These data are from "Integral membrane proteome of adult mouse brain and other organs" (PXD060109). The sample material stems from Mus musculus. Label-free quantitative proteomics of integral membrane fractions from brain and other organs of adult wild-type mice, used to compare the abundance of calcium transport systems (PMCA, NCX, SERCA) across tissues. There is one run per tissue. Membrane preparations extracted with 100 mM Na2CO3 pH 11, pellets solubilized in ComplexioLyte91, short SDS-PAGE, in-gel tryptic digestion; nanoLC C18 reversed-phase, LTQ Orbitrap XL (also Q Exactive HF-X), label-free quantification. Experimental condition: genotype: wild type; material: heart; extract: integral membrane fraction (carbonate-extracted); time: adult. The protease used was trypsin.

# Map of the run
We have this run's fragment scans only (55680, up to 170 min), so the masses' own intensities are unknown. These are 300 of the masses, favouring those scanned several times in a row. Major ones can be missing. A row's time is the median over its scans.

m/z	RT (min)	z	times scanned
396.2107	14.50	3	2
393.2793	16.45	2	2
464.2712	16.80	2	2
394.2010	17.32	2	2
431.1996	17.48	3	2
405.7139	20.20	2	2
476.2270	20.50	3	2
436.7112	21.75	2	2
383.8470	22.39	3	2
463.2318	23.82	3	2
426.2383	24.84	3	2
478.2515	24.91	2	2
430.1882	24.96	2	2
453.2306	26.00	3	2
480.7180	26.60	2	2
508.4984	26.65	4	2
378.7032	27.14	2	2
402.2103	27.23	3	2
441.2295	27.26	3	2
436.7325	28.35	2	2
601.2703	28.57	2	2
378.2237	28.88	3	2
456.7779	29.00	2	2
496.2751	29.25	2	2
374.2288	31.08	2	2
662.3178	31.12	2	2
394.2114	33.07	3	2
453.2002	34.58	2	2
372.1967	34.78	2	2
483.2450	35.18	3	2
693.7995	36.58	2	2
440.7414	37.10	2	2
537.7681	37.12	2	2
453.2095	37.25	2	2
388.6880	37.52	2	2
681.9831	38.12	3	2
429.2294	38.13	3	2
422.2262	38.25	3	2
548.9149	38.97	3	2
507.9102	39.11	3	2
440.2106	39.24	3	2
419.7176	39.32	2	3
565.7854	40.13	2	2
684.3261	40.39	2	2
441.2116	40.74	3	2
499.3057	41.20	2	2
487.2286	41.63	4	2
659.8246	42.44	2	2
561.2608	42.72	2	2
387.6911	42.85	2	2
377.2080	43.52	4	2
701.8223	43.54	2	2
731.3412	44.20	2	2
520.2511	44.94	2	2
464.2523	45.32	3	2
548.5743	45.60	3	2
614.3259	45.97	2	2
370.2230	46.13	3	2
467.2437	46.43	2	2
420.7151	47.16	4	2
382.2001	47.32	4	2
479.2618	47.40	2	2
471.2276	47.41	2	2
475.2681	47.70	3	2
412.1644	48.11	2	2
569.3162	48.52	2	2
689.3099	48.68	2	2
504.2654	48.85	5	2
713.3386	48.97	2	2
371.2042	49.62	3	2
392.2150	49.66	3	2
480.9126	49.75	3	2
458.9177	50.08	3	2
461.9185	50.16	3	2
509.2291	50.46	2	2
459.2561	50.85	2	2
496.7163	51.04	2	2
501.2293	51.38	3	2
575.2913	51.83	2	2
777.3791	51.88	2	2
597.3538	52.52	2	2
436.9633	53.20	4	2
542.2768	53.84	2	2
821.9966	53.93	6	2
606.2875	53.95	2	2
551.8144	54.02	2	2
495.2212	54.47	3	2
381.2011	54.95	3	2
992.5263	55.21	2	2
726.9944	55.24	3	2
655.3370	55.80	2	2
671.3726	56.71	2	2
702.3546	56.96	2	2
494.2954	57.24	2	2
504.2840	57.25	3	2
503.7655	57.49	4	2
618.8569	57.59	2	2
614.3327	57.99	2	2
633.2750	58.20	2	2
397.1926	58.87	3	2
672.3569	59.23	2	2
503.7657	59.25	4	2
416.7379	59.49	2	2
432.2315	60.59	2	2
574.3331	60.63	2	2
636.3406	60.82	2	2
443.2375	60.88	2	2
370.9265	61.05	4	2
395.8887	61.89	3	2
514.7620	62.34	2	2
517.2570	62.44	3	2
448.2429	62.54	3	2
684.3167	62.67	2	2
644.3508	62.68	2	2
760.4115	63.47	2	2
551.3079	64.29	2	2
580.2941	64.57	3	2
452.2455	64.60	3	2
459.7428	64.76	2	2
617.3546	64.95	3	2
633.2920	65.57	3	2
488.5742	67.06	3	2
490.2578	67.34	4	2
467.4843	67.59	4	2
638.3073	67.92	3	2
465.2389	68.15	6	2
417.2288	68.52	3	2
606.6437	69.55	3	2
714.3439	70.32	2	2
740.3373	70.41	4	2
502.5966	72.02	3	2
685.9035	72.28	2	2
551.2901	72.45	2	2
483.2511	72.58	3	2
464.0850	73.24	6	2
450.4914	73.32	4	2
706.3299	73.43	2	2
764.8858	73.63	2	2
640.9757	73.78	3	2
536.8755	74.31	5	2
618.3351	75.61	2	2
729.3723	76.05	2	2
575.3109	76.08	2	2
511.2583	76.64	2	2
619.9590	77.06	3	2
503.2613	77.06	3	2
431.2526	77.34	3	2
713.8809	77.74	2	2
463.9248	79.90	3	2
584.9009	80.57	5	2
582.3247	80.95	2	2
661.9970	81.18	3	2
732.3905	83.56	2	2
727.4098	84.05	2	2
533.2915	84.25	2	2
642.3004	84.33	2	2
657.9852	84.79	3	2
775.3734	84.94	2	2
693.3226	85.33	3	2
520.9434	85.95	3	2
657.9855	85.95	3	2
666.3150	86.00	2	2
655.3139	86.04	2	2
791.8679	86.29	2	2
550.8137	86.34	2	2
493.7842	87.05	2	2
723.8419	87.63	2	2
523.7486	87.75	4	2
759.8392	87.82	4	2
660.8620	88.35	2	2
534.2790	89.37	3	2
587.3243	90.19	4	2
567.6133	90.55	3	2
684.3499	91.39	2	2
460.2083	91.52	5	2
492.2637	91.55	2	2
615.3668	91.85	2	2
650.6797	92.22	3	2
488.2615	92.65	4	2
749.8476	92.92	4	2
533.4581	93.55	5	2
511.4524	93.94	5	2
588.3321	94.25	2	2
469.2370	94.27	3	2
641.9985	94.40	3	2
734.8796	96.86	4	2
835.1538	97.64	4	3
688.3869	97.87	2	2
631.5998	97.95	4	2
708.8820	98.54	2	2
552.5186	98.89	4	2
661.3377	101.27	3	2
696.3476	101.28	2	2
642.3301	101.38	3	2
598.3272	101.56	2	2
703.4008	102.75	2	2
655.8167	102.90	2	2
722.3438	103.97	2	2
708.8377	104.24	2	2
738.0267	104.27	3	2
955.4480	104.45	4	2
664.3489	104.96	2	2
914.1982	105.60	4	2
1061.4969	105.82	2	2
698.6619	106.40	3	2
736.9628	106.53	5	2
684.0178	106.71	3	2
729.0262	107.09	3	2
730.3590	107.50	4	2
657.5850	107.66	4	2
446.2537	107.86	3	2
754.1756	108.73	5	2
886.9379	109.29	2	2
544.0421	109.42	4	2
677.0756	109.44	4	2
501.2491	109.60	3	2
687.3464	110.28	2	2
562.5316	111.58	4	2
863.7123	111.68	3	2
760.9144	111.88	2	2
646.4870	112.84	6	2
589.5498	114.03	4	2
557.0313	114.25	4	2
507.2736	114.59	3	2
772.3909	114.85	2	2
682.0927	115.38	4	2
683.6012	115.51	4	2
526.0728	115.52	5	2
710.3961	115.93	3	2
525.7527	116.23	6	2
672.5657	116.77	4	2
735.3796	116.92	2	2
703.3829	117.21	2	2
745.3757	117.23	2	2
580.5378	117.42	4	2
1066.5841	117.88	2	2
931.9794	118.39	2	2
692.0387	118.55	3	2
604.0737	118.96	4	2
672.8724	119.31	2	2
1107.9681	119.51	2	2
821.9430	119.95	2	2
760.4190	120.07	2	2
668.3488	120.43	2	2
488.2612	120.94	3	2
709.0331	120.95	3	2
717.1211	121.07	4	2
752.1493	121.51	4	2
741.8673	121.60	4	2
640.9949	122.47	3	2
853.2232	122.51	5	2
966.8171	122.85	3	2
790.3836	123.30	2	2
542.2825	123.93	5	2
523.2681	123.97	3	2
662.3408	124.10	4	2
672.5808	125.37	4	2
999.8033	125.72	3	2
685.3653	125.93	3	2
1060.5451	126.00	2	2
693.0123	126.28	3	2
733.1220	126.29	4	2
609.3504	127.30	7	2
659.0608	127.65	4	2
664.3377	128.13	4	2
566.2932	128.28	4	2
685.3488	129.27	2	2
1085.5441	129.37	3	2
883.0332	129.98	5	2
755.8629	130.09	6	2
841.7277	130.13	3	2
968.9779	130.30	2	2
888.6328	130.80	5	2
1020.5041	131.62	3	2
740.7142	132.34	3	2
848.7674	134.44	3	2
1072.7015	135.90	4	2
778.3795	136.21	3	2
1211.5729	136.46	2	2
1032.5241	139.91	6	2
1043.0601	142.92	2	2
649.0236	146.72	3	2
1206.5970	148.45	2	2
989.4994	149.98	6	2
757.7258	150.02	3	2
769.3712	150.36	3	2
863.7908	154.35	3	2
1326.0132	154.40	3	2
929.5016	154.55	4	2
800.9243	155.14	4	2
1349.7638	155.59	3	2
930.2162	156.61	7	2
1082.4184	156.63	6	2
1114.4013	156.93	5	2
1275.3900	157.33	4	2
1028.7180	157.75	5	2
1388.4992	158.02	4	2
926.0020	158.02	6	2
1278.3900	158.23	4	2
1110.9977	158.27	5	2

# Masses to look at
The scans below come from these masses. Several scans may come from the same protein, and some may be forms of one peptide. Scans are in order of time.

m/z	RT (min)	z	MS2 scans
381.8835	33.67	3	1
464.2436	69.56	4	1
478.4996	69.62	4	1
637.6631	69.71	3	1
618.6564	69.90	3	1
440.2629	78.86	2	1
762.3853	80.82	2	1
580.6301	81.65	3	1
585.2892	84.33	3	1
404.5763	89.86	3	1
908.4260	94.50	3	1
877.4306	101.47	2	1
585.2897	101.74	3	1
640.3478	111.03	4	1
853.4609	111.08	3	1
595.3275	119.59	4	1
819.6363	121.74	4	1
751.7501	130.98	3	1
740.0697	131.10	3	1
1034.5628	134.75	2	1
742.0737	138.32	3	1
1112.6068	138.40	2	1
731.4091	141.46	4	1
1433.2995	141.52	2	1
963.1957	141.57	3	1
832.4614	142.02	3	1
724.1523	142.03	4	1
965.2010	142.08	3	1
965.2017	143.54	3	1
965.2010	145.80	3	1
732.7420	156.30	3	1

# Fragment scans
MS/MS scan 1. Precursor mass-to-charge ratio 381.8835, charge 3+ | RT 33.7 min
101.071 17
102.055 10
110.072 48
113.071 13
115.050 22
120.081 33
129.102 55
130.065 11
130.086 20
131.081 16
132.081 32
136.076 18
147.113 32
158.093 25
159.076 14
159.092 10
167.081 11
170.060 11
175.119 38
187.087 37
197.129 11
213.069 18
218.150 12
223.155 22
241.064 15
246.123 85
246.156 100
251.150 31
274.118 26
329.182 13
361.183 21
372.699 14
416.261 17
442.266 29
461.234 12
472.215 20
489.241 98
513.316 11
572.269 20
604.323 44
Candidate peptides:
- KAELLQNEAK - very likely, 90%
Protein: Laminin subunit beta-1 (Lamb1, P02469)
Assignments:
| m/z | ion |
|---|---|
| 101.07 | imm Q |
| 102.06 | imm E |
| 129.10 | y1-H2O |
| 130.09 | y1-NH3 |
| 147.11 | y1 |
| 218.15 | y2 |
| 329.18 | b3 |
| 442.27 | b4 |
| 461.23 | y4 |
| 572.27 | y5-NH3 |

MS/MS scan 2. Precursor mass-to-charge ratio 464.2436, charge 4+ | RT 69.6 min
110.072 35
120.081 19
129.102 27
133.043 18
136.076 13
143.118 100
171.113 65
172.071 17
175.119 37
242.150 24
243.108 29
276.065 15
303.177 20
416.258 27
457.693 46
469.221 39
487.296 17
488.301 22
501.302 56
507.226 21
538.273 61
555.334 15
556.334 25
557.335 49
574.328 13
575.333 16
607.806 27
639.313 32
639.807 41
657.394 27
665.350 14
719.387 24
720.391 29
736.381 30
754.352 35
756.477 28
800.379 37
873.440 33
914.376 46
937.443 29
Candidate peptides:
- KTTGLVGLAVC[+57.0215]DTPHER - near certain, 99%
Protein: NADH dehydrogenase [ubiquinone] 1 alpha subcomplex subunit 5 (Ndufa5, Q9CPP6)
Assignments:
| m/z | ion |
|---|---|
| 110.07 | imm H |
| 133.04 | imm C(cam) |
| 175.12 | y1 |
| 242.15 | b5-H2O^2 |
| 457.69 | y7^2 |
| 501.30 | b5 |
| 507.23 | y8^2 |
| 538.27 | y4 |
| 639.31 | y5 |
| 657.39 | b7 |
| 754.35 | y6 |
| 914.38 | y7 |

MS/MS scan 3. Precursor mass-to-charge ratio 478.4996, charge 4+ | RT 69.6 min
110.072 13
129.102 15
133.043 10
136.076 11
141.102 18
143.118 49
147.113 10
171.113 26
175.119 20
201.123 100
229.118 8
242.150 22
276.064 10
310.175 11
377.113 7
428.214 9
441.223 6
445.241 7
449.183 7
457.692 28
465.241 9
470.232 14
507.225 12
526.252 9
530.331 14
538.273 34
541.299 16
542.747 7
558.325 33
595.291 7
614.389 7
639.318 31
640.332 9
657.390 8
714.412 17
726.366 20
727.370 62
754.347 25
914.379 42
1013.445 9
Candidate peptides:
- K[+57.0215]TTGLVGLAVC[+57.0215]DTPHER - toss-up, 40%
- [+57.0215]-KTTGLVGLAVC[+57.0215]DTPHER - long shot, 25%
Protein: NADH dehydrogenase [ubiquinone] 1 alpha subcomplex subunit 5 (Ndufa5, Q9CPP6), if the peptide is right
Assignments, assuming the first:
| m/z | ion |
|---|---|
| 110.07 | imm H |
| 133.04 | imm C(cam) |
| 143.12 | int GL-CO |
| 171.11 | int GL |
| 175.12 | y1 |
| 242.15 | int GLA |
| 276.06 | int C[+57.0215]D |
| 377.11 | int C[+57.0215]DT |
| 428.21 | b4-NH3 |
| 441.22 | y3 |
| 445.24 | b4 |
| 449.18 | y7-NH3^2 |
| 457.69 | y7^2 |
| 507.23 | y8^2 |
| 530.33 | a5 |
| 538.27 | y4 |
| 541.30 | b5-NH3 |
| 542.75 | y9^2 |
| 558.33 | b5 |
| 639.32 | y5 |
| 657.39 | b6 |
| 714.41 | b7 |
| 727.37 | b14-NH3^2 |
| 754.35 | y6 |
| 914.38 | y7 |
| 1013.45 | y8 |

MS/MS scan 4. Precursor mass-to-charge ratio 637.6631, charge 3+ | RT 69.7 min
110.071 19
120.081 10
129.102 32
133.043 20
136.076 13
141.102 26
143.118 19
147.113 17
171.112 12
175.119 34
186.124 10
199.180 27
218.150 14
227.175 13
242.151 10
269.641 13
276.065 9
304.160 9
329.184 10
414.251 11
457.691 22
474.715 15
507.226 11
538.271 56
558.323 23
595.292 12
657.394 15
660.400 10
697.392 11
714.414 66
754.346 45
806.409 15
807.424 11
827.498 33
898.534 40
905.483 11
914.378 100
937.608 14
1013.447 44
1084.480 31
Against scan 2, the neutral mass is about 57.02 Da heavier. Shared peaks include scan 2's y1, y4, y6, y7, y7^2 and y8^2. Moved by the same mass: that scan's b5 to 558.32, b7 to 714.41.
Candidate peptides:
- K[+57.0215]TTGLVGLAVC[+57.0215]DTPHER - likely, 80%
- [+57.0215]-KTTGLVGLAVC[+57.0215]DTPHER - long shot, 10%
Protein: NADH dehydrogenase [ubiquinone] 1 alpha subcomplex subunit 5 (Ndufa5, Q9CPP6)
Assignments, assuming the first:
| m/z | ion |
|---|---|
| 110.07 | imm H |
| 133.04 | imm C(cam) |
| 143.12 | int GL-CO |
| 171.11 | int GL |
| 175.12 | y1 |
| 242.15 | int GLA |
| 269.64 | y4^2 |
| 276.07 | int C[+57.0215]D |
| 304.16 | y2 |
| 414.25 | b8^2 |
| 457.69 | y7^2 |
| 507.23 | y8^2 |
| 538.27 | y4 |
| 558.32 | b5 |
| 657.39 | b6 |
| 697.39 | b7-NH3 |
| 714.41 | b7 |
| 754.35 | y6 |
| 827.50 | b8 |
| 898.53 | b9 |
| 914.38 | y7 |
| 1013.45 | y8 |
| 1084.48 | y9 |

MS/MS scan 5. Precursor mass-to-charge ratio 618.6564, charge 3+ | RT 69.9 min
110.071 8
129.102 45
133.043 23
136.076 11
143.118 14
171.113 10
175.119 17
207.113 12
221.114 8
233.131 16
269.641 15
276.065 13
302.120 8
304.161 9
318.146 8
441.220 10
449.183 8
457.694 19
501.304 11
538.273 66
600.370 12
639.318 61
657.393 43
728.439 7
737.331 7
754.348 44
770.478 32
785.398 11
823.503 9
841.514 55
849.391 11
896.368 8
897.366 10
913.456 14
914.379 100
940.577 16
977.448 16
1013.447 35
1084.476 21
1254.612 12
The same neutral mass as scan 2, at another charge and at about the same time. Shared peaks include scan 2's b5, b7, y1, y4, y5, y6, y7 and y7^2.
Candidate peptides:
- KTTGLVGLAVC[+57.0215]DTPHER - near certain, 99%
Protein: NADH dehydrogenase [ubiquinone] 1 alpha subcomplex subunit 5 (Ndufa5, Q9CPP6)
Assignments:
| m/z | ion |
|---|---|
| 110.07 | imm H |
| 133.04 | imm C(cam) |
| 143.12 | int GL-CO |
| 171.11 | int GL |
| 175.12 | y1 |
| 221.11 | y3^2 |
| 269.64 | y4^2 |
| 276.07 | int C[+57.0215]D |
| 304.16 | y2 |
| 441.22 | y3 |
| 449.18 | y7-NH3^2 |
| 457.69 | y7^2 |
| 501.30 | b5 |
| 538.27 | y4 |
| 600.37 | b6 |
| 639.32 | y5 |
| 657.39 | b7 |
| 754.35 | y6 |
| 770.48 | b8 |
| 823.50 | b9-H2O |
| 841.51 | b9 |
| 896.37 | y7-H2O |
| 914.38 | y7 |
| 940.58 | b10 |
| 1013.45 | y8 |
| 1084.48 | y9 |

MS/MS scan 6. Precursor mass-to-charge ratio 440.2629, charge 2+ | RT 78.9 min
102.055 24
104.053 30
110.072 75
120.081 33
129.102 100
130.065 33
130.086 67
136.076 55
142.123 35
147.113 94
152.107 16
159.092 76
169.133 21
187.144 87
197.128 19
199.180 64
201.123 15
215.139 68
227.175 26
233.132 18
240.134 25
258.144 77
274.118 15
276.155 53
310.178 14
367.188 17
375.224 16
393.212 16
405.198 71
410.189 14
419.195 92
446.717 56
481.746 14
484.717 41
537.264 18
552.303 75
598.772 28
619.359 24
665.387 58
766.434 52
Candidate peptides:
- LTILYT[+27.9949]K - very likely, 90%
Protein: NADH dehydrogenase [ubiquinone] 1 alpha subcomplex subunit 5 (Ndufa5, Q9CPP6)
Assignments:
| m/z | ion |
|---|---|
| 129.10 | y1-H2O |
| 130.09 | y1-NH3 |
| 136.08 | imm Y |
| 147.11 | y1 |
| 187.14 | a2 |
| 197.13 | b2-H2O |
| 199.18 | int IL-CO |
| 215.14 | b2 |
| 227.18 | int IL |
| 258.14 | y2-H2O |
| 276.16 | y2 |
| 552.30 | y4 |
| 665.39 | y5 |
| 766.43 | y6 |

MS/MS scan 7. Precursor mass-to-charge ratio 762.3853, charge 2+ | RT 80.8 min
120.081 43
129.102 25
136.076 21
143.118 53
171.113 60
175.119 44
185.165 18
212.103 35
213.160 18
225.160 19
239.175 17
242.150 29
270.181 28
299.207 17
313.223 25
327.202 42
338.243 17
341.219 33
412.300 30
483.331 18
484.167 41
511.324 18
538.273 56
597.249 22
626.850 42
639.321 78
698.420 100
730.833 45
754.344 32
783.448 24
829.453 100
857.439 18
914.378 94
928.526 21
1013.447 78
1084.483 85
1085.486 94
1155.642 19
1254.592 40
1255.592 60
Against scan 2, this peptide measures about 330.19 Da lighter. The peaks in common include scan 2's y1, y4, y5, y6 and y7. Moved by the same mass: scan 2's b5 to 171.11 (b2 here), b7 to 327.20 (b4 here).
Candidate peptides:
- GLVGLAVC[+57.0215]DTPHER - near certain, 99%
Protein: NADH dehydrogenase [ubiquinone] 1 alpha subcomplex subunit 5 (Ndufa5, Q9CPP6)
Assignments:
| m/z | ion |
|---|---|
| 143.12 | a2 |
| 171.11 | b2 |
| 175.12 | y1 |
| 185.17 | int LV-CO |
| 213.16 | int LV |
| 242.15 | int GLA |
| 270.18 | b3 |
| 299.21 | a4 |
| 327.20 | b4 |
| 341.22 | int VGLA |
| 483.33 | a6 |
| 511.32 | b6 |
| 538.27 | y4 |
| 639.32 | y5 |
| 754.34 | y6 |
| 914.38 | y7 |
| 1013.45 | y8 |
| 1084.48 | y9 |
| 1085.49 | y9 13C |
| 1254.59 | y11 |
| 1255.59 | y11 13C |

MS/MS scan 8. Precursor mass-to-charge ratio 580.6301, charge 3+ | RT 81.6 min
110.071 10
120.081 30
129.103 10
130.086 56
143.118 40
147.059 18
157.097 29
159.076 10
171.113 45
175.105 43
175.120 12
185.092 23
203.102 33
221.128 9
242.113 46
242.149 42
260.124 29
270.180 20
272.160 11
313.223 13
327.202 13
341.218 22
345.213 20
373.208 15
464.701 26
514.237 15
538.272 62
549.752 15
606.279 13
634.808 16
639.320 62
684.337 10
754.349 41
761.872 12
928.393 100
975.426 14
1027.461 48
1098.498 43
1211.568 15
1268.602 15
Against scan 2, this peptide measures about 114.08 Da lighter. Shared peaks include scan 2's y1, y4, y5 and y6.
Candidate peptides:
- TTGLVGLAVC[+71.0371]DTPHER - very likely, 90%
Protein: NADH dehydrogenase [ubiquinone] 1 alpha subcomplex subunit 5 (Ndufa5, Q9CPP6)
Assignments:
| m/z | ion |
|---|---|
| 110.07 | imm H |
| 129.10 | int VG-CO |
| 143.12 | int GL-CO |
| 157.10 | int VG |
| 159.08 | int TG |
| 171.11 | int GL |
| 175.11 | a2 |
| 175.12 | y1 |
| 185.09 | b2-H2O |
| 203.10 | b2 |
| 242.11 | b3-H2O |
| 242.15 | int GLA |
| 260.12 | b3 |
| 270.18 | int GLV |
| 272.16 | int TGL |
| 327.20 | int GLVG |
| 341.22 | int VGLA |
| 345.21 | a4 |
| 373.21 | b4 |
| 464.70 | y7^2 |
| 514.24 | y8^2 |
| 538.27 | y4 |
| 549.75 | y9^2 |
| 634.81 | y11^2 |
| 639.32 | y5 |
| 684.34 | y12^2 |
| 754.35 | y6 |
| 928.39 | y7 |
| 1027.46 | y8 |
| 1098.50 | y9 |
| 1268.60 | y11 |

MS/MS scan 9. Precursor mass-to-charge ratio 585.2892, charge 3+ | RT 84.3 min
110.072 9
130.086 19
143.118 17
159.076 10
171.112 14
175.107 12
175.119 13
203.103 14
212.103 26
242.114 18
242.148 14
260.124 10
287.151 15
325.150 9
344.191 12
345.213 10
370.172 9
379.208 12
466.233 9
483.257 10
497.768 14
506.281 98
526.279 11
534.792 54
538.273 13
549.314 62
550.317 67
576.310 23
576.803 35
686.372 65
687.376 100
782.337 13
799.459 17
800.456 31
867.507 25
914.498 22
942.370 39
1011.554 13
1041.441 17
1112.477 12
Relative to scan 8, the neutral mass is about 13.98 Da heavier. Shared peaks include scan 8's b2, b3, y1 and y4. Shifted by that mass: that scan's y7 to 942.37, y8 to 1041.44, y9 to 1112.48.
Candidate peptides:
- TTGLVGLAVC[+57.0215]DT[+27.9949]PHER - very likely, 90%
Protein: NADH dehydrogenase [ubiquinone] 1 alpha subcomplex subunit 5 (Ndufa5, Q9CPP6)
Assignments:
| m/z | ion |
|---|---|
| 110.07 | imm H |
| 175.11 | a2 |
| 175.12 | y1 |
| 203.10 | b2 |
| 242.11 | b3-H2O |
| 260.12 | b3 |
| 538.27 | y4 |
| 782.34 | y6 |
| 942.37 | y7 |
| 1041.44 | y8 |
| 1112.48 | y9 |

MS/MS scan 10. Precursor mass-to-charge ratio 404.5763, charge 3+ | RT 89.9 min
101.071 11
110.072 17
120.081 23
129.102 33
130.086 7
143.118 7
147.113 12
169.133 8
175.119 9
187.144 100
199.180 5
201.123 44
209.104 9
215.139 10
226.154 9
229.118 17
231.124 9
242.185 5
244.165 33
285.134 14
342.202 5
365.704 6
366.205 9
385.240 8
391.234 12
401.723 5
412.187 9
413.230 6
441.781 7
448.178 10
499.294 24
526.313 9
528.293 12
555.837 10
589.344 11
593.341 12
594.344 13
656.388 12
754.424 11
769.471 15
Candidate peptides:
- TLDILKHFPK - near certain, 99%
Protein: NADH dehydrogenase [ubiquinone] 1 alpha subcomplex subunit 5 (Ndufa5, Q9CPP6)
Assignments:
| m/z | ion |
|---|---|
| 110.07 | imm H |
| 120.08 | imm F |
| 129.10 | y1-H2O |
| 130.09 | y1-NH3 |
| 147.11 | y1 |
| 187.14 | a2 |
| 201.12 | int LD-CO |
| 215.14 | b2 |
| 226.15 | y2-H2O |
| 229.12 | int LD |
| 242.19 | int LK |
| 244.17 | y2 |
| 285.13 | int HF |
| 342.20 | int LDI |
| 385.24 | y6^2 |
| 391.23 | y3 |
| 413.23 | int KHF |
| 441.78 | y7^2 |
| 499.29 | y8^2 |
| 526.31 | int LKHF |
| 528.29 | y4 |
| 555.84 | y9^2 |
| 656.39 | y5 |
| 769.47 | y6 |

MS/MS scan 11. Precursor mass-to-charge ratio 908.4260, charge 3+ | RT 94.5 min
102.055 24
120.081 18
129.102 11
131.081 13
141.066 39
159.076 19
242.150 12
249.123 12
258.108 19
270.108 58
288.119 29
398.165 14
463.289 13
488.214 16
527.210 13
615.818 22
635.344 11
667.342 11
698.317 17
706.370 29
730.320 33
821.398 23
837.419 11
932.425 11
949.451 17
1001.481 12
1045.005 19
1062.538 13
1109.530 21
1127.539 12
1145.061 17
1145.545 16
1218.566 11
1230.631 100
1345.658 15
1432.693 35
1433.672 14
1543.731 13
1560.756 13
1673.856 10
Candidate peptides:
- GTEFAESADAALQSDPALQDAGDTSKK - near certain, 99%
Protein: Glycophorin-C (Gypc, Q78HU7)
Assignments:
| m/z | ion |
|---|---|
| 102.06 | imm E |
| 120.08 | imm F |
| 129.10 | y1-H2O |
| 131.08 | a2 |
| 141.07 | b2-H2O |
| 159.08 | b2 |
| 242.15 | int LQ |
| 258.11 | int ADA |
| 270.11 | b3-H2O |
| 288.12 | b3 |
| 463.29 | y4 |
| 488.21 | b5-H2O |
| 615.82 | y12^2 |
| 635.34 | y6 |
| 706.37 | y7 |
| 821.40 | y8 |
| 837.42 | y16^2 |
| 932.43 | y9-NH3 |
| 949.45 | y9 |
| 1001.48 | y20^2 |
| 1045.01 | y21^2 |
| 1062.54 | y10 |
| 1109.53 | y22^2 |
| 1145.06 | y23^2 |
| 1218.57 | y24^2 |
| 1230.63 | y12 |
| 1345.66 | y13 |
| 1432.69 | y14 |
| 1543.73 | y15-NH3 |
| 1560.76 | y15 |
| 1673.86 | y16 |

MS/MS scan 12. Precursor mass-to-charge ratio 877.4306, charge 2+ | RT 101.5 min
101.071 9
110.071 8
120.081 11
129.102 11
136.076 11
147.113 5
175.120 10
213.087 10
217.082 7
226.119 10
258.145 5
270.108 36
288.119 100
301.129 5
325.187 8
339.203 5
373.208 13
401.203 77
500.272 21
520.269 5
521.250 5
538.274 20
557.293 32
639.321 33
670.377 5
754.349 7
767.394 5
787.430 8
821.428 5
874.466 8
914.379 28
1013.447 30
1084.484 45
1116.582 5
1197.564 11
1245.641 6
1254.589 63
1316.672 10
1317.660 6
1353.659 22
Against scan 8, this peptide measures about 13.98 Da heavier. Recurring here: scan 8's y1, y4, y5 and y6.
Candidate peptides:
- [+27.9949]-TTGLVGLAVC[+57.0215]DTPHER - very likely, 85%
Protein: NADH dehydrogenase [ubiquinone] 1 alpha subcomplex subunit 5 (Ndufa5, Q9CPP6)
Assignments:
| m/z | ion |
|---|---|
| 110.07 | imm H |
| 175.12 | y1 |
| 213.09 | b2-H2O |
| 217.08 | int DT |
| 270.11 | b3-H2O |
| 288.12 | b3 |
| 373.21 | a4 |
| 401.20 | b4 |
| 500.27 | b5 |
| 521.25 | y4-NH3 |
| 538.27 | y4 |
| 557.29 | b6 |
| 639.32 | y5 |
| 670.38 | b7 |
| 754.35 | y6 |
| 914.38 | y7 |
| 1013.45 | y8 |
| 1084.48 | y9 |
| 1197.56 | y10 |
| 1254.59 | y11 |
| 1353.66 | y12 |

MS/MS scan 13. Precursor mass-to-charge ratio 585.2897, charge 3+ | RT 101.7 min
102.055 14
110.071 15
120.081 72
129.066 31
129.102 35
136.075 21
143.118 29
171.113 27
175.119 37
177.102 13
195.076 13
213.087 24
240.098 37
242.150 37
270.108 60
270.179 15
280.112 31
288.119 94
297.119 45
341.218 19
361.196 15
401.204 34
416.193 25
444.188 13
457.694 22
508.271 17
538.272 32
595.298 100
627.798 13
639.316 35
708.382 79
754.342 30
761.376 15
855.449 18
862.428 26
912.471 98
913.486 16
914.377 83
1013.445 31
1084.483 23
The same neutral mass as scan 12, in a different charge state and at about the same time. Shared peaks include scan 12's b4, y1, y4, y5, y6, y7, y8 and y9.
Candidate peptides:
- [+27.9949]-TTGLVGLAVC[+57.0215]DTPHER - likely, 80%
- TT[+27.9949]GLVGLAVC[+57.0215]DTPHER - long shot, 5%
Protein: NADH dehydrogenase [ubiquinone] 1 alpha subcomplex subunit 5 (Ndufa5, Q9CPP6)
Assignments, assuming the first:
| m/z | ion |
|---|---|
| 102.06 | a1 |
| 110.07 | imm H |
| 175.12 | y1 |
| 213.09 | b2-H2O |
| 242.15 | int GLA |
| 270.11 | b3-H2O |
| 270.18 | int GLV |
| 288.12 | b3 |
| 341.22 | int VGLA |
| 401.20 | b4 |
| 457.69 | y7^2 |
| 538.27 | y4 |
| 627.80 | y11^2 |
| 639.32 | y5 |
| 754.34 | y6 |
| 914.38 | y7 |
| 1013.45 | y8 |
| 1084.48 | y9 |

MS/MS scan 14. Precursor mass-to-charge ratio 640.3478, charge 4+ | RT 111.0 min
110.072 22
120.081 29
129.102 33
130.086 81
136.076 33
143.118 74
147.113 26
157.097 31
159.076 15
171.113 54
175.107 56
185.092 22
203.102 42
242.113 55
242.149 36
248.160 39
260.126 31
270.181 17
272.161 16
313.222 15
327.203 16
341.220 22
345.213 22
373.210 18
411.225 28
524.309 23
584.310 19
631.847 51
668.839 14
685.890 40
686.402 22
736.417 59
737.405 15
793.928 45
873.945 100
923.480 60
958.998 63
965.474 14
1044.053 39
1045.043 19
Compared with scan 8, the neutral mass is about 818.49 Da heavier. Shared peaks include that scan's b2, b3 and b4. Shifted by that mass, divided by the ion's charge: that scan's y7^2 to 873.95 (y14^2 here), y8^2 to 923.48 (y15^2 here), y9^2 to 959.00 (y16^2 here), y11^2 to 1044.05 (y18^2 here).
Candidate peptides:
- TTGLVGLAVC[+57.0215]DTPHERLTILYTK - near certain, 99%
Protein: NADH dehydrogenase [ubiquinone] 1 alpha subcomplex subunit 5 (Ndufa5, Q9CPP6)
Assignments:
| m/z | ion |
|---|---|
| 110.07 | imm H |
| 129.10 | y1-H2O |
| 130.09 | y1-NH3 |
| 136.08 | imm Y |
| 143.12 | int GL-CO |
| 147.11 | y1 |
| 157.10 | int VG |
| 159.08 | int TG |
| 171.11 | int GL |
| 175.11 | a2 |
| 185.09 | b2-H2O |
| 203.10 | b2 |
| 242.11 | b3-H2O |
| 242.15 | int GLA |
| 248.16 | y2 |
| 260.13 | b3 |
| 270.18 | int GLV |
| 272.16 | int TGL |
| 327.20 | int GLVG |
| 341.22 | int VGLA |
| 345.21 | a4 |
| 373.21 | b4 |
| 411.23 | y3 |
| 524.31 | y4 |
| 685.89 | y11^2 |
| 736.42 | y12^2 |
| 793.93 | y13^2 |
| 873.95 | y14^2 |
| 923.48 | y15^2 |
| 959.00 | y16^2 |
| 1044.05 | y18^2 |

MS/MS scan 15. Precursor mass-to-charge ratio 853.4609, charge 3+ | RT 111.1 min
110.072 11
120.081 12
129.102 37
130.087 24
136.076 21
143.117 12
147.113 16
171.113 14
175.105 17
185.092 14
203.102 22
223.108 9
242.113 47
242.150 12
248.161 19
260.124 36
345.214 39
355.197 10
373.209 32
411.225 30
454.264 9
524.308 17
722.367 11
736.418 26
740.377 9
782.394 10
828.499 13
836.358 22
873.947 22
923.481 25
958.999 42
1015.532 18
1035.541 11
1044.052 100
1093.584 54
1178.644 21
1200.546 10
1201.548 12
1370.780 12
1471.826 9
The same neutral mass as scan 14, at another charge and at about the same time. The peaks in common include that scan's y2, y3, y4, y12^2, y14^2, y15^2, y16^2 and y18^2.
Candidate peptides:
- TTGLVGLAVC[+57.0215]DTPHERLTILYTK - near certain, 99%
Protein: NADH dehydrogenase [ubiquinone] 1 alpha subcomplex subunit 5 (Ndufa5, Q9CPP6)
Assignments:
| m/z | ion |
|---|---|
| 110.07 | imm H |
| 129.10 | y1-H2O |
| 130.09 | y1-NH3 |
| 136.08 | imm Y |
| 143.12 | int GL-CO |
| 147.11 | y1 |
| 171.11 | int GL |
| 175.11 | a2 |
| 185.09 | b2-H2O |
| 203.10 | b2 |
| 242.11 | b3-H2O |
| 242.15 | int GLA |
| 248.16 | y2 |
| 260.12 | b3 |
| 345.21 | a4 |
| 355.20 | b4-H2O |
| 373.21 | b4 |
| 411.23 | y3 |
| 454.26 | b5-H2O |
| 524.31 | y4 |
| 736.42 | y12^2 |
| 873.95 | y14^2 |
| 923.48 | y15^2 |
| 959.00 | y16^2 |
| 1035.54 | y18-NH3^2 |
| 1044.05 | y18^2 |
| 1093.58 | y19^2 |
| 1178.64 | y21^2 |
| 1370.78 | y11 |
| 1471.83 | y12 |

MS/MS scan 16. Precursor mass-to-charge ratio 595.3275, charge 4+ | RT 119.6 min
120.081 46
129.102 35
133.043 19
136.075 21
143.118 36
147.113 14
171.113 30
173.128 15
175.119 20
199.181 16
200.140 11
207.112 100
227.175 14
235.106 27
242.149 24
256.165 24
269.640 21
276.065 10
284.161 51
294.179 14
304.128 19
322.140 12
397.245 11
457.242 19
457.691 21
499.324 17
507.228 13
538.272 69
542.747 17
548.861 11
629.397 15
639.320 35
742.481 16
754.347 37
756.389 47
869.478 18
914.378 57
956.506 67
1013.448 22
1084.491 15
Against scan 5, this peptide measures about 524.33 Da heavier. Shared peaks include scan 5's y4, y4^2, y5, y6, y7, y7^2, y8 and y9.
Candidate peptides:
- [+42.0106]-AGLLKKTTGLVGLAVC[+57.0215]DTPHER - very likely, 90%
Protein: NADH dehydrogenase [ubiquinone] 1 alpha subcomplex subunit 5 (Ndufa5, Q9CPP6)
Assignments:
| m/z | ion |
|---|---|
| 133.04 | imm C(cam) |
| 175.12 | y1 |
| 242.15 | int GLA |
| 256.17 | a3 |
| 269.64 | y4^2 |
| 284.16 | b3 |
| 397.25 | b4 |
| 457.69 | y7^2 |
| 507.23 | y8^2 |
| 538.27 | y4 |
| 542.75 | y9^2 |
| 639.32 | y5 |
| 754.35 | y6 |
| 914.38 | y7 |
| 1013.45 | y8 |
| 1084.49 | y9 |
Likely interfering peptide: SFSLGEIYFK (2+), giving y1 147.11, b2 235.11, y2 294.18, b3 322.14, y3 457.24, y6 756.39, y7 869.48, y8 956.51

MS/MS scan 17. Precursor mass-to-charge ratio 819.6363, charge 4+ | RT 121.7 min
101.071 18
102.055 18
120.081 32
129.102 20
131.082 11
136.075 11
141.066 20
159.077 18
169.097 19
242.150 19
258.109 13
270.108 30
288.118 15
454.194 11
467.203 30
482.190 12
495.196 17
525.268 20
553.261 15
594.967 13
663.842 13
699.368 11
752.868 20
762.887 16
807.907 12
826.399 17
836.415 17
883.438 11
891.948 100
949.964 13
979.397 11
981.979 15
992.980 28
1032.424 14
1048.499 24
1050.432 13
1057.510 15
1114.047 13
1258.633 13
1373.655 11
Against scan 11, the neutral mass is about 552.26 Da heavier. The peaks in common include scan 11's b2 and b3. Moved by the same mass, divided by the ion's charge: that scan's y7 to 1258.63 (y11 here), y8 to 1373.66 (y12 here), y12^2 to 891.95 (y16^2 here).
Candidate peptides:
- GTEFAESADAALQSDPALQDAGDTSKKEYFI - very likely, 90%
Protein: Glycophorin-C (Gypc, Q78HU7)
Assignments:
| m/z | ion |
|---|---|
| 101.07 | imm Q |
| 102.06 | imm E |
| 120.08 | imm F |
| 131.08 | a2 |
| 136.08 | imm Y |
| 141.07 | b2-H2O |
| 159.08 | b2 |
| 169.10 | int PA |
| 242.15 | int LQ |
| 258.11 | int ADA |
| 270.11 | b3-H2O |
| 288.12 | b3 |
| 525.27 | int PALQD |
| 553.26 | y4-H2O |
| 594.97 | y16^3 |
| 699.37 | y5 |
| 807.91 | y14^2 |
| 883.44 | y16-NH3^2 |
| 891.95 | y16^2 |
| 979.40 | b10 |
| 992.98 | y18^2 |
| 1032.42 | b11-H2O |
| 1048.50 | y19-NH3^2 |
| 1050.43 | b11 |
| 1258.63 | y11 |
| 1373.66 | y12 |

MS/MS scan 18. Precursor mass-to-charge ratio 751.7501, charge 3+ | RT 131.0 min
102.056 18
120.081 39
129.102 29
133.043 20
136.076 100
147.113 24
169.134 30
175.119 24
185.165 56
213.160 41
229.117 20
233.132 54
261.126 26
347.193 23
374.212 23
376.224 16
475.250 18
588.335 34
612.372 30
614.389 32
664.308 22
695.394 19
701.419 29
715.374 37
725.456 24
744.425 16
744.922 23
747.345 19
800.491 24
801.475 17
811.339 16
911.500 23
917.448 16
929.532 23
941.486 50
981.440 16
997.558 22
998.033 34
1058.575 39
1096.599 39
Candidate peptides:
- K[+57.0215]LEALLQGGEVEEVILQAEK - toss-up, 45%
- KLE[+57.0215]ALLQGGEVEEVILQAEK - long shot, 20%
- [+57.0215]-KLEALLQGGEVEEVILQAEK - long shot, 5%
Protein: NADH dehydrogenase [ubiquinone] 1 alpha subcomplex subunit 5 (Ndufa5, Q9CPP6), if the peptide is right
Assignments, assuming the first:
| m/z | ion |
|---|---|
| 102.06 | imm E |
| 129.10 | y1-H2O |
| 147.11 | y1 |
| 347.19 | y3 |
| 475.25 | y4 |
| 588.34 | y5 |
| 612.37 | b5 |
| 701.42 | y6 |
| 725.46 | b6 |
| 800.49 | y7 |
| 929.53 | y8 |
| 1058.58 | y9 |
| 1096.60 | b10 |

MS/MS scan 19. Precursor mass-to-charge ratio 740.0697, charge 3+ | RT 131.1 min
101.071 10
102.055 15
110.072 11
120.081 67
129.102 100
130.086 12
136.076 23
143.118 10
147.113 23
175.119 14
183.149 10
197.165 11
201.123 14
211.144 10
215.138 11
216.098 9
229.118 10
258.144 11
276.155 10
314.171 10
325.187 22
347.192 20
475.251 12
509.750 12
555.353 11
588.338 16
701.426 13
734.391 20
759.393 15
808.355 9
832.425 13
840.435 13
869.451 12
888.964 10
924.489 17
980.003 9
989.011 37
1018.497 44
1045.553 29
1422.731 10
Candidate peptides:
- KLEALLQGGEVEEVILQAEK plus a sodium ion in place of a proton (+21.982 Da), site not determined - very likely, 90%
Protein: NADH dehydrogenase [ubiquinone] 1 alpha subcomplex subunit 5 (Ndufa5, Q9CPP6)
Assignments:
| m/z | ion |
|---|---|
| 101.07 | imm Q |
| 102.06 | imm E |
| 129.10 | y1-H2O |
| 130.09 | y1-NH3 |
| 147.11 | y1 |
| 258.14 | y2-H2O |
| 276.16 | y2 |
| 314.17 | int LEA |
| 347.19 | y3 |
| 475.25 | y4 |
| 555.35 | b5 |
| 588.34 | y5 |
| 701.43 | y6 |
| 734.39 | prec-NH3^3 |
| 759.39 | b14^2 |
| 832.43 | y15^2 |
| 888.96 | y16^2 |
| 924.49 | y17^2 |
| 980.00 | y18-H2O^2 |
| 989.01 | y18^2 |
| 1045.55 | y19^2 |

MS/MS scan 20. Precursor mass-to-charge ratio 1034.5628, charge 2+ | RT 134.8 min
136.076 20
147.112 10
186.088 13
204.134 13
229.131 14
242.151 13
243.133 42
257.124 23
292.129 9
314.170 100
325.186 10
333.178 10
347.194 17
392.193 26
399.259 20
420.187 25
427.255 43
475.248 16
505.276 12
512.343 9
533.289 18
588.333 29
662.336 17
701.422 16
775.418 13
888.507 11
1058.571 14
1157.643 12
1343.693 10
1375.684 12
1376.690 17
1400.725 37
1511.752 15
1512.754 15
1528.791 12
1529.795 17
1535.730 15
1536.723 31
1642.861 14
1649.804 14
Relative to scan 19, this peptide measures about 150.08 Da lighter. Recurring here: scan 19's y1, y3, y4, y5 and y6.
Candidate peptides:
- LEALLQGGEVEEVILQAEK - near certain, 99%
Protein: NADH dehydrogenase [ubiquinone] 1 alpha subcomplex subunit 5 (Ndufa5, Q9CPP6)
Assignments:
| m/z | ion |
|---|---|
| 147.11 | y1 |
| 242.15 | int LQ |
| 243.13 | b2 |
| 314.17 | b3 |
| 347.19 | y3 |
| 399.26 | a4 |
| 427.26 | b4 |
| 475.25 | y4 |
| 588.33 | y5 |
| 701.42 | y6 |
| 1058.57 | y9 |
| 1157.64 | y10 |
| 1343.69 | y12 |
| 1400.73 | y13 |
| 1511.75 | y14-NH3 |
| 1512.75 | y14-NH3 13C |
| 1528.79 | y14 |
| 1529.80 | y14 13C |
Likely interfering peptide: GAGAYIC[+57.0215]GEETALIESIEGK (2+), giving b3 186.09, y2 204.13, b4 257.12, y3 333.18, b5 420.19, y5 533.29, y6 662.34, y7 775.42, y8 888.51, y13 1375.68, y14 1535.73

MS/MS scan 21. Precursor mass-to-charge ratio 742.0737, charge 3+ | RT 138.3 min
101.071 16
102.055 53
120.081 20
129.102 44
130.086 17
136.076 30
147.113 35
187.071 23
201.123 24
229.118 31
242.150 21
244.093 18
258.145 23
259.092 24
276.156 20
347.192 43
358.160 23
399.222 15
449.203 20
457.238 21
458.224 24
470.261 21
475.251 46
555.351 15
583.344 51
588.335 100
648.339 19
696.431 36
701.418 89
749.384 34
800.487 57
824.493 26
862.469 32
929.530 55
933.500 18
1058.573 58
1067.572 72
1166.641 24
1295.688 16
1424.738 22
Candidate peptides: no peptide assigned

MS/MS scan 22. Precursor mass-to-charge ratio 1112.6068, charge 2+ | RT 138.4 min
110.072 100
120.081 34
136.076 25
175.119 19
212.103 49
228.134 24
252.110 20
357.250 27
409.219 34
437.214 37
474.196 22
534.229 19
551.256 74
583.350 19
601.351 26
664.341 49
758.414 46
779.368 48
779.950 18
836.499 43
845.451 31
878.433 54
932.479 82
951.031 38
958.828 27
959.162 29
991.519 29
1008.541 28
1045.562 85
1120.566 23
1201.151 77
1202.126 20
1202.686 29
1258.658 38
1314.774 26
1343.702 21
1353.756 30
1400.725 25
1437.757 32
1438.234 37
Candidate peptides:
- K[+27.9949]LEALLQGGEVEEVILQAEK - long shot, 35%
Protein: NADH dehydrogenase [ubiquinone] 1 alpha subcomplex subunit 5 (Ndufa5, Q9CPP6), if the peptide is right
Assignments:
| m/z | ion |
|---|---|
| 583.35 | b5 |
| 1343.70 | y12 |
| 1400.73 | y13 |

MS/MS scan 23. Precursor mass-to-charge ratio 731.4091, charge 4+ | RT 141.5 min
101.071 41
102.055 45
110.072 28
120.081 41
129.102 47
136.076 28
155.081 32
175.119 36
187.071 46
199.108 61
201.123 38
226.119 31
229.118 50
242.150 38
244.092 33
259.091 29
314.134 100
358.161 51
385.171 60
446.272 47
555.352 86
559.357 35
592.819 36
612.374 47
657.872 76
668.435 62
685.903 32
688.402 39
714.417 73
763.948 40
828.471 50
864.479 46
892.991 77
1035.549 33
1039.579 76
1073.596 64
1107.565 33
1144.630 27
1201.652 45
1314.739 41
Candidate peptides:
- KLEALLQGGEVEEVILQAEK[+57.0215]ELSLAR - likely, 65%
- KLEALLQGGEVEEVILQAE[+57.0215]KELSLAR - long shot, 5%
Protein: NADH dehydrogenase [ubiquinone] 1 alpha subcomplex subunit 5 (Ndufa5, Q9CPP6), if the peptide is right
Assignments, assuming the first:
| m/z | ion |
|---|---|
| 101.07 | imm Q |
| 102.06 | imm E |
| 175.12 | y1 |
| 187.07 | int GE |
| 201.12 | int LS |
| 229.12 | int EV |
| 242.15 | int LQ |
| 244.09 | int GGE |
| 259.09 | int EE |
| 358.16 | int EVE |
| 446.27 | y4 |
| 555.35 | b5 |
| 559.36 | y5 |
| 592.82 | y10-NH3^2 |
| 657.87 | y11^2 |
| 668.44 | b6 |
| 688.40 | y6 |
| 714.42 | y12^2 |
| 763.95 | y13^2 |
| 828.47 | y14^2 |
| 892.99 | y15^2 |
| 1035.55 | y18^2 |
| 1039.58 | b10 |
| 1073.60 | y9 |
| 1201.65 | y10 |
| 1314.74 | y11 |

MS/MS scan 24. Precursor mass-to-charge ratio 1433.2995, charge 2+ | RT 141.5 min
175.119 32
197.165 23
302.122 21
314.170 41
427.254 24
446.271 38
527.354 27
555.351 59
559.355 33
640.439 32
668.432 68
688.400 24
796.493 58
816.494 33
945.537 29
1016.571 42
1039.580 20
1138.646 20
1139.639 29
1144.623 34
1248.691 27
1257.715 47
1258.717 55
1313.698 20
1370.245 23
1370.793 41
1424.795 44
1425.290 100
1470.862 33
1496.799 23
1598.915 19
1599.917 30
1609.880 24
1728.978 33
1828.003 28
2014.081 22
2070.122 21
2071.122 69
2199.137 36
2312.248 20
Candidate peptides:
- KLEALLQGGEVEEVILQAEKELSLAR - near certain, 99%
Protein: NADH dehydrogenase [ubiquinone] 1 alpha subcomplex subunit 5 (Ndufa5, Q9CPP6)
Assignments:
| m/z | ion |
|---|---|
| 175.12 | y1 |
| 314.17 | int LEA |
| 427.25 | int LEAL |
| 446.27 | y4 |
| 527.35 | a5 |
| 555.35 | b5 |
| 559.36 | y5 |
| 640.44 | a6 |
| 668.43 | b6 |
| 688.40 | y6 |
| 796.49 | b7 |
| 816.49 | y7 |
| 945.54 | y8 |
| 1016.57 | y9 |
| 1039.58 | b10 |
| 1138.65 | b11 |
| 1144.62 | y10 |
| 1257.72 | y11 |
| 1258.72 | y11 13C |
| 1370.79 | y12 |
| 1424.80 | prec-NH3^2 |
| 1425.29 | prec-NH3^2 13C |
| 1598.92 | y14 |
| 1599.92 | y14 13C |
| 2070.12 | y19 |

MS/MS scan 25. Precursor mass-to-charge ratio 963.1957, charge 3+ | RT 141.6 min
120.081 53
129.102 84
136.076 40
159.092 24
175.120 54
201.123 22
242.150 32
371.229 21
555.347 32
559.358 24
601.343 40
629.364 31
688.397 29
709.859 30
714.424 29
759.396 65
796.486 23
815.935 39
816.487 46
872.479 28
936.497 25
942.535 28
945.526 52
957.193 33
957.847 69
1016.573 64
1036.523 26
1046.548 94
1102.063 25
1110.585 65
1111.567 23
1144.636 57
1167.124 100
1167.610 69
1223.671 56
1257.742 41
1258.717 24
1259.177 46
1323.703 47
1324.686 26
Relative to scan 24, this peptide measures about 21.98 Da heavier. Recurring here: that scan's b7, y1, y5, y6, y7, y8, y9 and y10.
Candidate peptides:
- KLEALLQGGEVEEVILQAEKELSLAR with a sodium ion in place of a proton (+21.982 Da) (unlocalised) - very likely, 90%
Protein: NADH dehydrogenase [ubiquinone] 1 alpha subcomplex subunit 5 (Ndufa5, Q9CPP6)
Assignments:
| m/z | ion |
|---|---|
| 175.12 | y1 |
| 201.12 | int LS |
| 242.15 | int LQ |
| 371.23 | b3 |
| 555.35 | b5 |
| 559.36 | y5 |
| 629.36 | y11^2 |
| 688.40 | y6 |
| 709.86 | b13^2 |
| 759.40 | b14^2 |
| 796.49 | b7 |
| 815.94 | b15^2 |
| 816.49 | y7 |
| 872.48 | b16^2 |
| 936.50 | b17^2 |
| 945.53 | y8 |
| 957.19 | prec-H2O^3 |
| 1016.57 | y9 |
| 1046.55 | y19^2 |
| 1102.06 | y20-NH3^2 |
| 1110.59 | y20^2 |
| 1144.64 | y10 |
| 1167.12 | y21^2 |
| 1223.67 | y22^2 |
| 1259.18 | y23^2 |
| 1323.70 | y24^2 |

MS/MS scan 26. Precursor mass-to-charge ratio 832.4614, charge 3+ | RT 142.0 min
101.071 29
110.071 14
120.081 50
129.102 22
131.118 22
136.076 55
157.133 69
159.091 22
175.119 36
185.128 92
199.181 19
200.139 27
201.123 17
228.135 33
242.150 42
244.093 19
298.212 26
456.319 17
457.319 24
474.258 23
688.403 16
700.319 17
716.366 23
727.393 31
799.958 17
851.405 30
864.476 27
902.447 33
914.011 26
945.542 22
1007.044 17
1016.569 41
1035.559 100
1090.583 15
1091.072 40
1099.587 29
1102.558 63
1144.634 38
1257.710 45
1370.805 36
Compared with scan 24, the neutral mass is about 370.22 Da lighter. Shared peaks include scan 24's y1, y6, y8, y9, y10, y11 and y12. Moved by the same mass: scan 24's b5 to 185.13 (b2 here), b6 to 298.21 (b3 here).
Candidate peptides:
- ALLQGGEVEEVILQAEKELSLAR - near certain, 99%
Protein: NADH dehydrogenase [ubiquinone] 1 alpha subcomplex subunit 5 (Ndufa5, Q9CPP6)
Assignments:
| m/z | ion |
|---|---|
| 101.07 | imm Q |
| 157.13 | a2 |
| 175.12 | y1 |
| 185.13 | b2 |
| 201.12 | int LS |
| 242.15 | int LQ |
| 244.09 | int GGE |
| 298.21 | b3 |
| 688.40 | y6 |
| 799.96 | y14^2 |
| 864.48 | y15^2 |
| 914.01 | y16^2 |
| 945.54 | y8 |
| 1007.04 | y18^2 |
| 1016.57 | y9 |
| 1035.56 | y19^2 |
| 1090.58 | y20-H2O^2 |
| 1091.07 | y20-NH3^2 |
| 1099.59 | y20^2 |
| 1144.63 | y10 |
| 1257.71 | y11 |
| 1370.81 | y12 |

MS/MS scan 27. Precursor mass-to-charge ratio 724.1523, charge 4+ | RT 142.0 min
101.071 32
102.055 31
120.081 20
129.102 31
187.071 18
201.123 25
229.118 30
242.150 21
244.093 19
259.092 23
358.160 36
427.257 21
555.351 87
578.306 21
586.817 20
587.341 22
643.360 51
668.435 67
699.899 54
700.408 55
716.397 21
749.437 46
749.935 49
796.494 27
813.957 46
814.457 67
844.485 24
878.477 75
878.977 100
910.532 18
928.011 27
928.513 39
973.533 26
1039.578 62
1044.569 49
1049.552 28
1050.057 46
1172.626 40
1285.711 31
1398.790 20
Relative to scan 24, this peptide measures about 28.00 Da heavier. Recurring here: that scan's b5, b6, b7 and b10. Shifted by that mass: that scan's y6 to 716.40, y7 to 844.49, y8 to 973.53, y9 to 1044.57, y10 to 1172.63.
Candidate peptides:
- KLEALLQGGEVEEVILQAEKELS[+27.9949]LAR - likely, 80%
Protein: NADH dehydrogenase [ubiquinone] 1 alpha subcomplex subunit 5 (Ndufa5, Q9CPP6), if the peptide is right
Assignments:
| m/z | ion |
|---|---|
| 101.07 | imm Q |
| 102.06 | imm E |
| 187.07 | int GE |
| 201.12 | int EV-CO |
| 229.12 | int EV |
| 242.15 | int LQ |
| 244.09 | int GGE |
| 259.09 | int EE |
| 358.16 | int EVE |
| 427.26 | b8^2 |
| 555.35 | b5 |
| 578.31 | y10-NH3^2 |
| 586.82 | y10^2 |
| 643.36 | y11^2 |
| 668.44 | b6 |
| 699.90 | y12^2 |
| 716.40 | y6 |
| 749.44 | y13^2 |
| 749.94 | y13^2 13C |
| 796.49 | b7 |
| 813.96 | y14^2 |
| 814.46 | y14^2 13C |
| 844.49 | y7 |
| 878.48 | y15^2 |
| 878.98 | y15^2 13C |
| 910.53 | b9 |
| 928.01 | y16^2 |
| 928.51 | y16^2 13C |
| 973.53 | y8 |
| 1039.58 | b10 |
| 1044.57 | y9 |
| 1049.55 | y19^2 |
| 1050.06 | y19^2 13C |
| 1172.63 | y10 |
| 1285.71 | y11 |
| 1398.79 | y12 |

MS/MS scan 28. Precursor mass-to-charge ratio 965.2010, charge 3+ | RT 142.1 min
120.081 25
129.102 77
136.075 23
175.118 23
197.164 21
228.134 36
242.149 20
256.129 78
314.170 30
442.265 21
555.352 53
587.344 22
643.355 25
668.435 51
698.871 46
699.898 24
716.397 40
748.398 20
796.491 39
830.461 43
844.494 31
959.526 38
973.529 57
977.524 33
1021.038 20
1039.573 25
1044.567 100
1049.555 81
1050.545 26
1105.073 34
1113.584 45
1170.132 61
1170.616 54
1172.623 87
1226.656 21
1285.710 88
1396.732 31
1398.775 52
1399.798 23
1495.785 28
Against scan 24, the neutral mass is about 28.00 Da heavier. Shared peaks include scan 24's b5, b6, b7, b10 and y1. Shifted by that mass: scan 24's y5 to 587.34, y6 to 716.40, y7 to 844.49, y8 to 973.53, y9 to 1044.57.
Candidate peptides:
- KLEALLQGGEVEEVILQAEKELS[+27.9949]LAR - very likely, 85%
Protein: NADH dehydrogenase [ubiquinone] 1 alpha subcomplex subunit 5 (Ndufa5, Q9CPP6)
Assignments:
| m/z | ion |
|---|---|
| 175.12 | y1 |
| 242.15 | int LQ |
| 314.17 | int LEA |
| 442.27 | b4 |
| 555.35 | b5 |
| 587.34 | y5 |
| 643.36 | y11^2 |
| 668.44 | b6 |
| 698.87 | b13^2 |
| 699.90 | y12^2 |
| 716.40 | y6 |
| 748.40 | b14^2 |
| 796.49 | b7 |
| 844.49 | y7 |
| 959.53 | prec-NH3^3 |
| 973.53 | y8 |
| 1021.04 | y18^2 |
| 1039.57 | b10 |
| 1044.57 | y9 |
| 1049.56 | y19^2 |
| 1105.07 | y20-NH3^2 |
| 1113.58 | y20^2 |
| 1170.13 | y21^2 |
| 1172.62 | y10 |
| 1226.66 | y22^2 |
| 1285.71 | y11 |
| 1396.73 | b13 |
| 1398.78 | y12 |
| 1495.79 | b14 |

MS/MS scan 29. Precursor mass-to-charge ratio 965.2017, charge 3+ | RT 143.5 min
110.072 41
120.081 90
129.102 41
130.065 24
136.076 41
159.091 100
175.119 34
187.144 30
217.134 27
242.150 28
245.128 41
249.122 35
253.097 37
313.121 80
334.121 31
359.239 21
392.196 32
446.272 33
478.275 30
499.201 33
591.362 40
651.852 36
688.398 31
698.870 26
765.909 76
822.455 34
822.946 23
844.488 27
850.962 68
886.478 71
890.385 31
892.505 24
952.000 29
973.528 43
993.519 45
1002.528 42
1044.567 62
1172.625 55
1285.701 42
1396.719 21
Candidate peptides:
- KLEALLQGGEVEEVILQAEK[+27.9949]ELSLAR - toss-up, 40%
Protein: NADH dehydrogenase [ubiquinone] 1 alpha subcomplex subunit 5 (Ndufa5, Q9CPP6), if the peptide is right
Assignments:
| m/z | ion |
|---|---|
| 175.12 | y1 |
| 359.24 | y3 |
| 446.27 | y4 |
| 688.40 | y6 |
| 698.87 | b13^2 |
| 844.49 | y7 |
| 973.53 | y8 |
| 1044.57 | y9 |
| 1172.63 | y10 |
| 1285.70 | y11 |
| 1396.72 | b13 |

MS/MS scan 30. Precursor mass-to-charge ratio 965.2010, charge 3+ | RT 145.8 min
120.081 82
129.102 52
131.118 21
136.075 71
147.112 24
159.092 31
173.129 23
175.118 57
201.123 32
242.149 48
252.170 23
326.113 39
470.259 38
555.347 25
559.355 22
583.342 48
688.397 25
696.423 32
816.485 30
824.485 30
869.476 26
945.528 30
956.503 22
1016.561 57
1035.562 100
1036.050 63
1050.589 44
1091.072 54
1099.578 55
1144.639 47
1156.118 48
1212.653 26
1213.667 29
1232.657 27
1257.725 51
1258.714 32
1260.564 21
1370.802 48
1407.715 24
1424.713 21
Compared with scan 24, this peptide measures about 28.00 Da heavier. Recurring here: that scan's y5, y6, y7, y8, y9, y10, y11 and y12. Shifted by that mass: that scan's b5 to 583.34, b6 to 696.42, b7 to 824.49.
Candidate peptides:
- [+27.9949]-KLEALLQGGEVEEVILQAEKELSLAR - toss-up, 60%
Protein: NADH dehydrogenase [ubiquinone] 1 alpha subcomplex subunit 5 (Ndufa5, Q9CPP6), if the peptide is right
Assignments:
| m/z | ion |
|---|---|
| 129.10 | a1 |
| 173.13 | int LS-CO |
| 175.12 | y1 |
| 201.12 | int LS |
| 242.15 | int LQ |
| 252.17 | b2-H2O |
| 470.26 | b4 |
| 555.35 | a5 |
| 559.36 | y5 |
| 583.34 | b5 |
| 688.40 | y6 |
| 696.42 | b6 |
| 816.49 | y7 |
| 824.49 | b7 |
| 945.53 | y8 |
| 1016.56 | y9 |
| 1035.56 | y19^2 |
| 1091.07 | y20-NH3^2 |
| 1099.58 | y20^2 |
| 1144.64 | y10 |
| 1156.12 | y21^2 |
| 1212.65 | y22^2 |
| 1257.73 | y11 |
| 1370.80 | y12 |
| 1407.72 | b13-NH3 |
| 1424.71 | b13 |

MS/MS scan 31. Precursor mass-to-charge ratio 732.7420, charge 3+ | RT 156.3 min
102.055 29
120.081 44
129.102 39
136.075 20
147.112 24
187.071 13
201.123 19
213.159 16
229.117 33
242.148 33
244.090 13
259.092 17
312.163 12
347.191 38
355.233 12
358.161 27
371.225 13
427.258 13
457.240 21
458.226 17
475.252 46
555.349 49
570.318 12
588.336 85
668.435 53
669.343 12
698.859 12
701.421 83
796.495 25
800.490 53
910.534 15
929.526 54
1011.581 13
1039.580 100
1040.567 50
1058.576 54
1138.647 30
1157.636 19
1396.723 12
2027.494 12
Compared with scan 19, the neutral mass is about 21.98 Da lighter. Shared peaks include that scan's b5, y1, y3, y4, y5 and y6.
Candidate peptides:
- KLEALLQGGEVEEVILQAEK - near certain, 99%
Protein: NADH dehydrogenase [ubiquinone] 1 alpha subcomplex subunit 5 (Ndufa5, Q9CPP6)
Assignments:
| m/z | ion |
|---|---|
| 102.06 | imm E |
| 129.10 | y1-H2O |
| 147.11 | y1 |
| 187.07 | int GE |
| 201.12 | int EV-CO |
| 213.16 | int VI |
| 229.12 | int EV |
| 242.15 | int LQ |
| 244.09 | int GGE |
| 259.09 | int EE |
| 347.19 | y3 |
| 355.23 | int LLQ |
| 358.16 | int EVE |
| 371.23 | b3 |
| 427.26 | b8^2 |
| 457.24 | y4-H2O |
| 458.23 | y4-NH3 |
| 475.25 | y4 |
| 555.35 | b5 |
| 570.32 | y5-H2O |
| 588.34 | y5 |
| 668.44 | b6 |
| 698.86 | b13^2 |
| 701.42 | y6 |
| 796.50 | b7 |
| 800.49 | y7 |
| 910.53 | b9 |
| 929.53 | y8 |
| 1011.58 | a10 |
| 1039.58 | b10 |
| 1040.57 | y9-H2O |
| 1058.58 | y9 |
| 1138.65 | b11 |
| 1157.64 | y10 |
| 1396.72 | b13 |

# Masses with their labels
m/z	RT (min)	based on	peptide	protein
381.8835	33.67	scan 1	KAELLQNEAK	Lamb1
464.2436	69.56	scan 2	KTTGLVGLAVC[+57.0215]DTPHER	Ndufa5
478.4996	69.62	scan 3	K[+57.0215]TTGLVGLAVC[+57.0215]DTPHER (only a guess)	Ndufa5, if the peptide is right
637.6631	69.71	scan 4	K[+57.0215]TTGLVGLAVC[+57.0215]DTPHER (site uncertain)	Ndufa5
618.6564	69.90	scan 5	KTTGLVGLAVC[+57.0215]DTPHER	Ndufa5
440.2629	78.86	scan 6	LTILYT[+27.9949]K	Ndufa5
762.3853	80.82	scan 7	GLVGLAVC[+57.0215]DTPHER	Ndufa5
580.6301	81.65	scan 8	TTGLVGLAVC[+71.0371]DTPHER	Ndufa5
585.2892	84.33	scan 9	TTGLVGLAVC[+57.0215]DT[+27.9949]PHER	Ndufa5
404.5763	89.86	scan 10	TLDILKHFPK	Ndufa5
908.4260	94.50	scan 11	GTEFAESADAALQSDPALQDAGDTSKK	Gypc
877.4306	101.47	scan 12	[+27.9949]-TTGLVGLAVC[+57.0215]DTPHER	Ndufa5
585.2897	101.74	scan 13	[+27.9949]-TTGLVGLAVC[+57.0215]DTPHER (site uncertain)	Ndufa5
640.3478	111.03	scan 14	TTGLVGLAVC[+57.0215]DTPHERLTILYTK	Ndufa5
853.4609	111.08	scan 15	TTGLVGLAVC[+57.0215]DTPHERLTILYTK	Ndufa5
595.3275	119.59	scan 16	[+42.0106]-AGLLKKTTGLVGLAVC[+57.0215]DTPHER	Ndufa5
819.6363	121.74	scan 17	GTEFAESADAALQSDPALQDAGDTSKKEYFI	Gypc
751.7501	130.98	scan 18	K[+57.0215]LEALLQGGEVEEVILQAEK (only a guess)	Ndufa5, if the peptide is right
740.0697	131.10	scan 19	KLEALLQGGEVEEVILQAEK plus a sodium ion in place of a proton (+21.982 Da), site not determined	Ndufa5
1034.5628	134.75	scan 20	LEALLQGGEVEEVILQAEK	Ndufa5
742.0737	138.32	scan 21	unknown	-
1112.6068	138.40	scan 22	K[+27.9949]LEALLQGGEVEEVILQAEK (only a guess)	Ndufa5, if the peptide is right
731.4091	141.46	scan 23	KLEALLQGGEVEEVILQAEK[+57.0215]ELSLAR (uncertain)	Ndufa5, if the peptide is right
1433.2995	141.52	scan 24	KLEALLQGGEVEEVILQAEKELSLAR	Ndufa5
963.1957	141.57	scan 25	KLEALLQGGEVEEVILQAEKELSLAR, carrying a sodium ion in place of a proton (+21.982 Da) at an undetermined site	Ndufa5
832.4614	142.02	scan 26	ALLQGGEVEEVILQAEKELSLAR	Ndufa5
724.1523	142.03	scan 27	KLEALLQGGEVEEVILQAEKELS[+27.9949]LAR (uncertain)	Ndufa5, if the peptide is right
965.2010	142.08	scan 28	KLEALLQGGEVEEVILQAEKELS[+27.9949]LAR	Ndufa5
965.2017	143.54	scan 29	KLEALLQGGEVEEVILQAEK[+27.9949]ELSLAR (only a guess)	Ndufa5, if the peptide is right
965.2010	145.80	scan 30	[+27.9949]-KLEALLQGGEVEEVILQAEKELSLAR (uncertain)	Ndufa5, if the peptide is right
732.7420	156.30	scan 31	KLEALLQGGEVEEVILQAEK	Ndufa5

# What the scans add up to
- Scans 2, 4, 5, 6, 7, 8, 9, 10, 12, 13, 14, 15, 16, 19, 20, 24, 25, 26, 28 and 31: 11 peptides of NADH dehydrogenase [ubiquinone] 1 alpha subcomplex subunit 5 (Ndufa5, Q9CPP6). These scans cover residues 2-40 and 67-92 of its 116 residues. Scans 3, 18, 22, 23, 27, 29 and 30 may belong here too.
- Scans 11 and 17: 2 peptides of Glycophorin-C (Gypc, Q78HU7). These scans cover residues 65-95 of its 95 residues.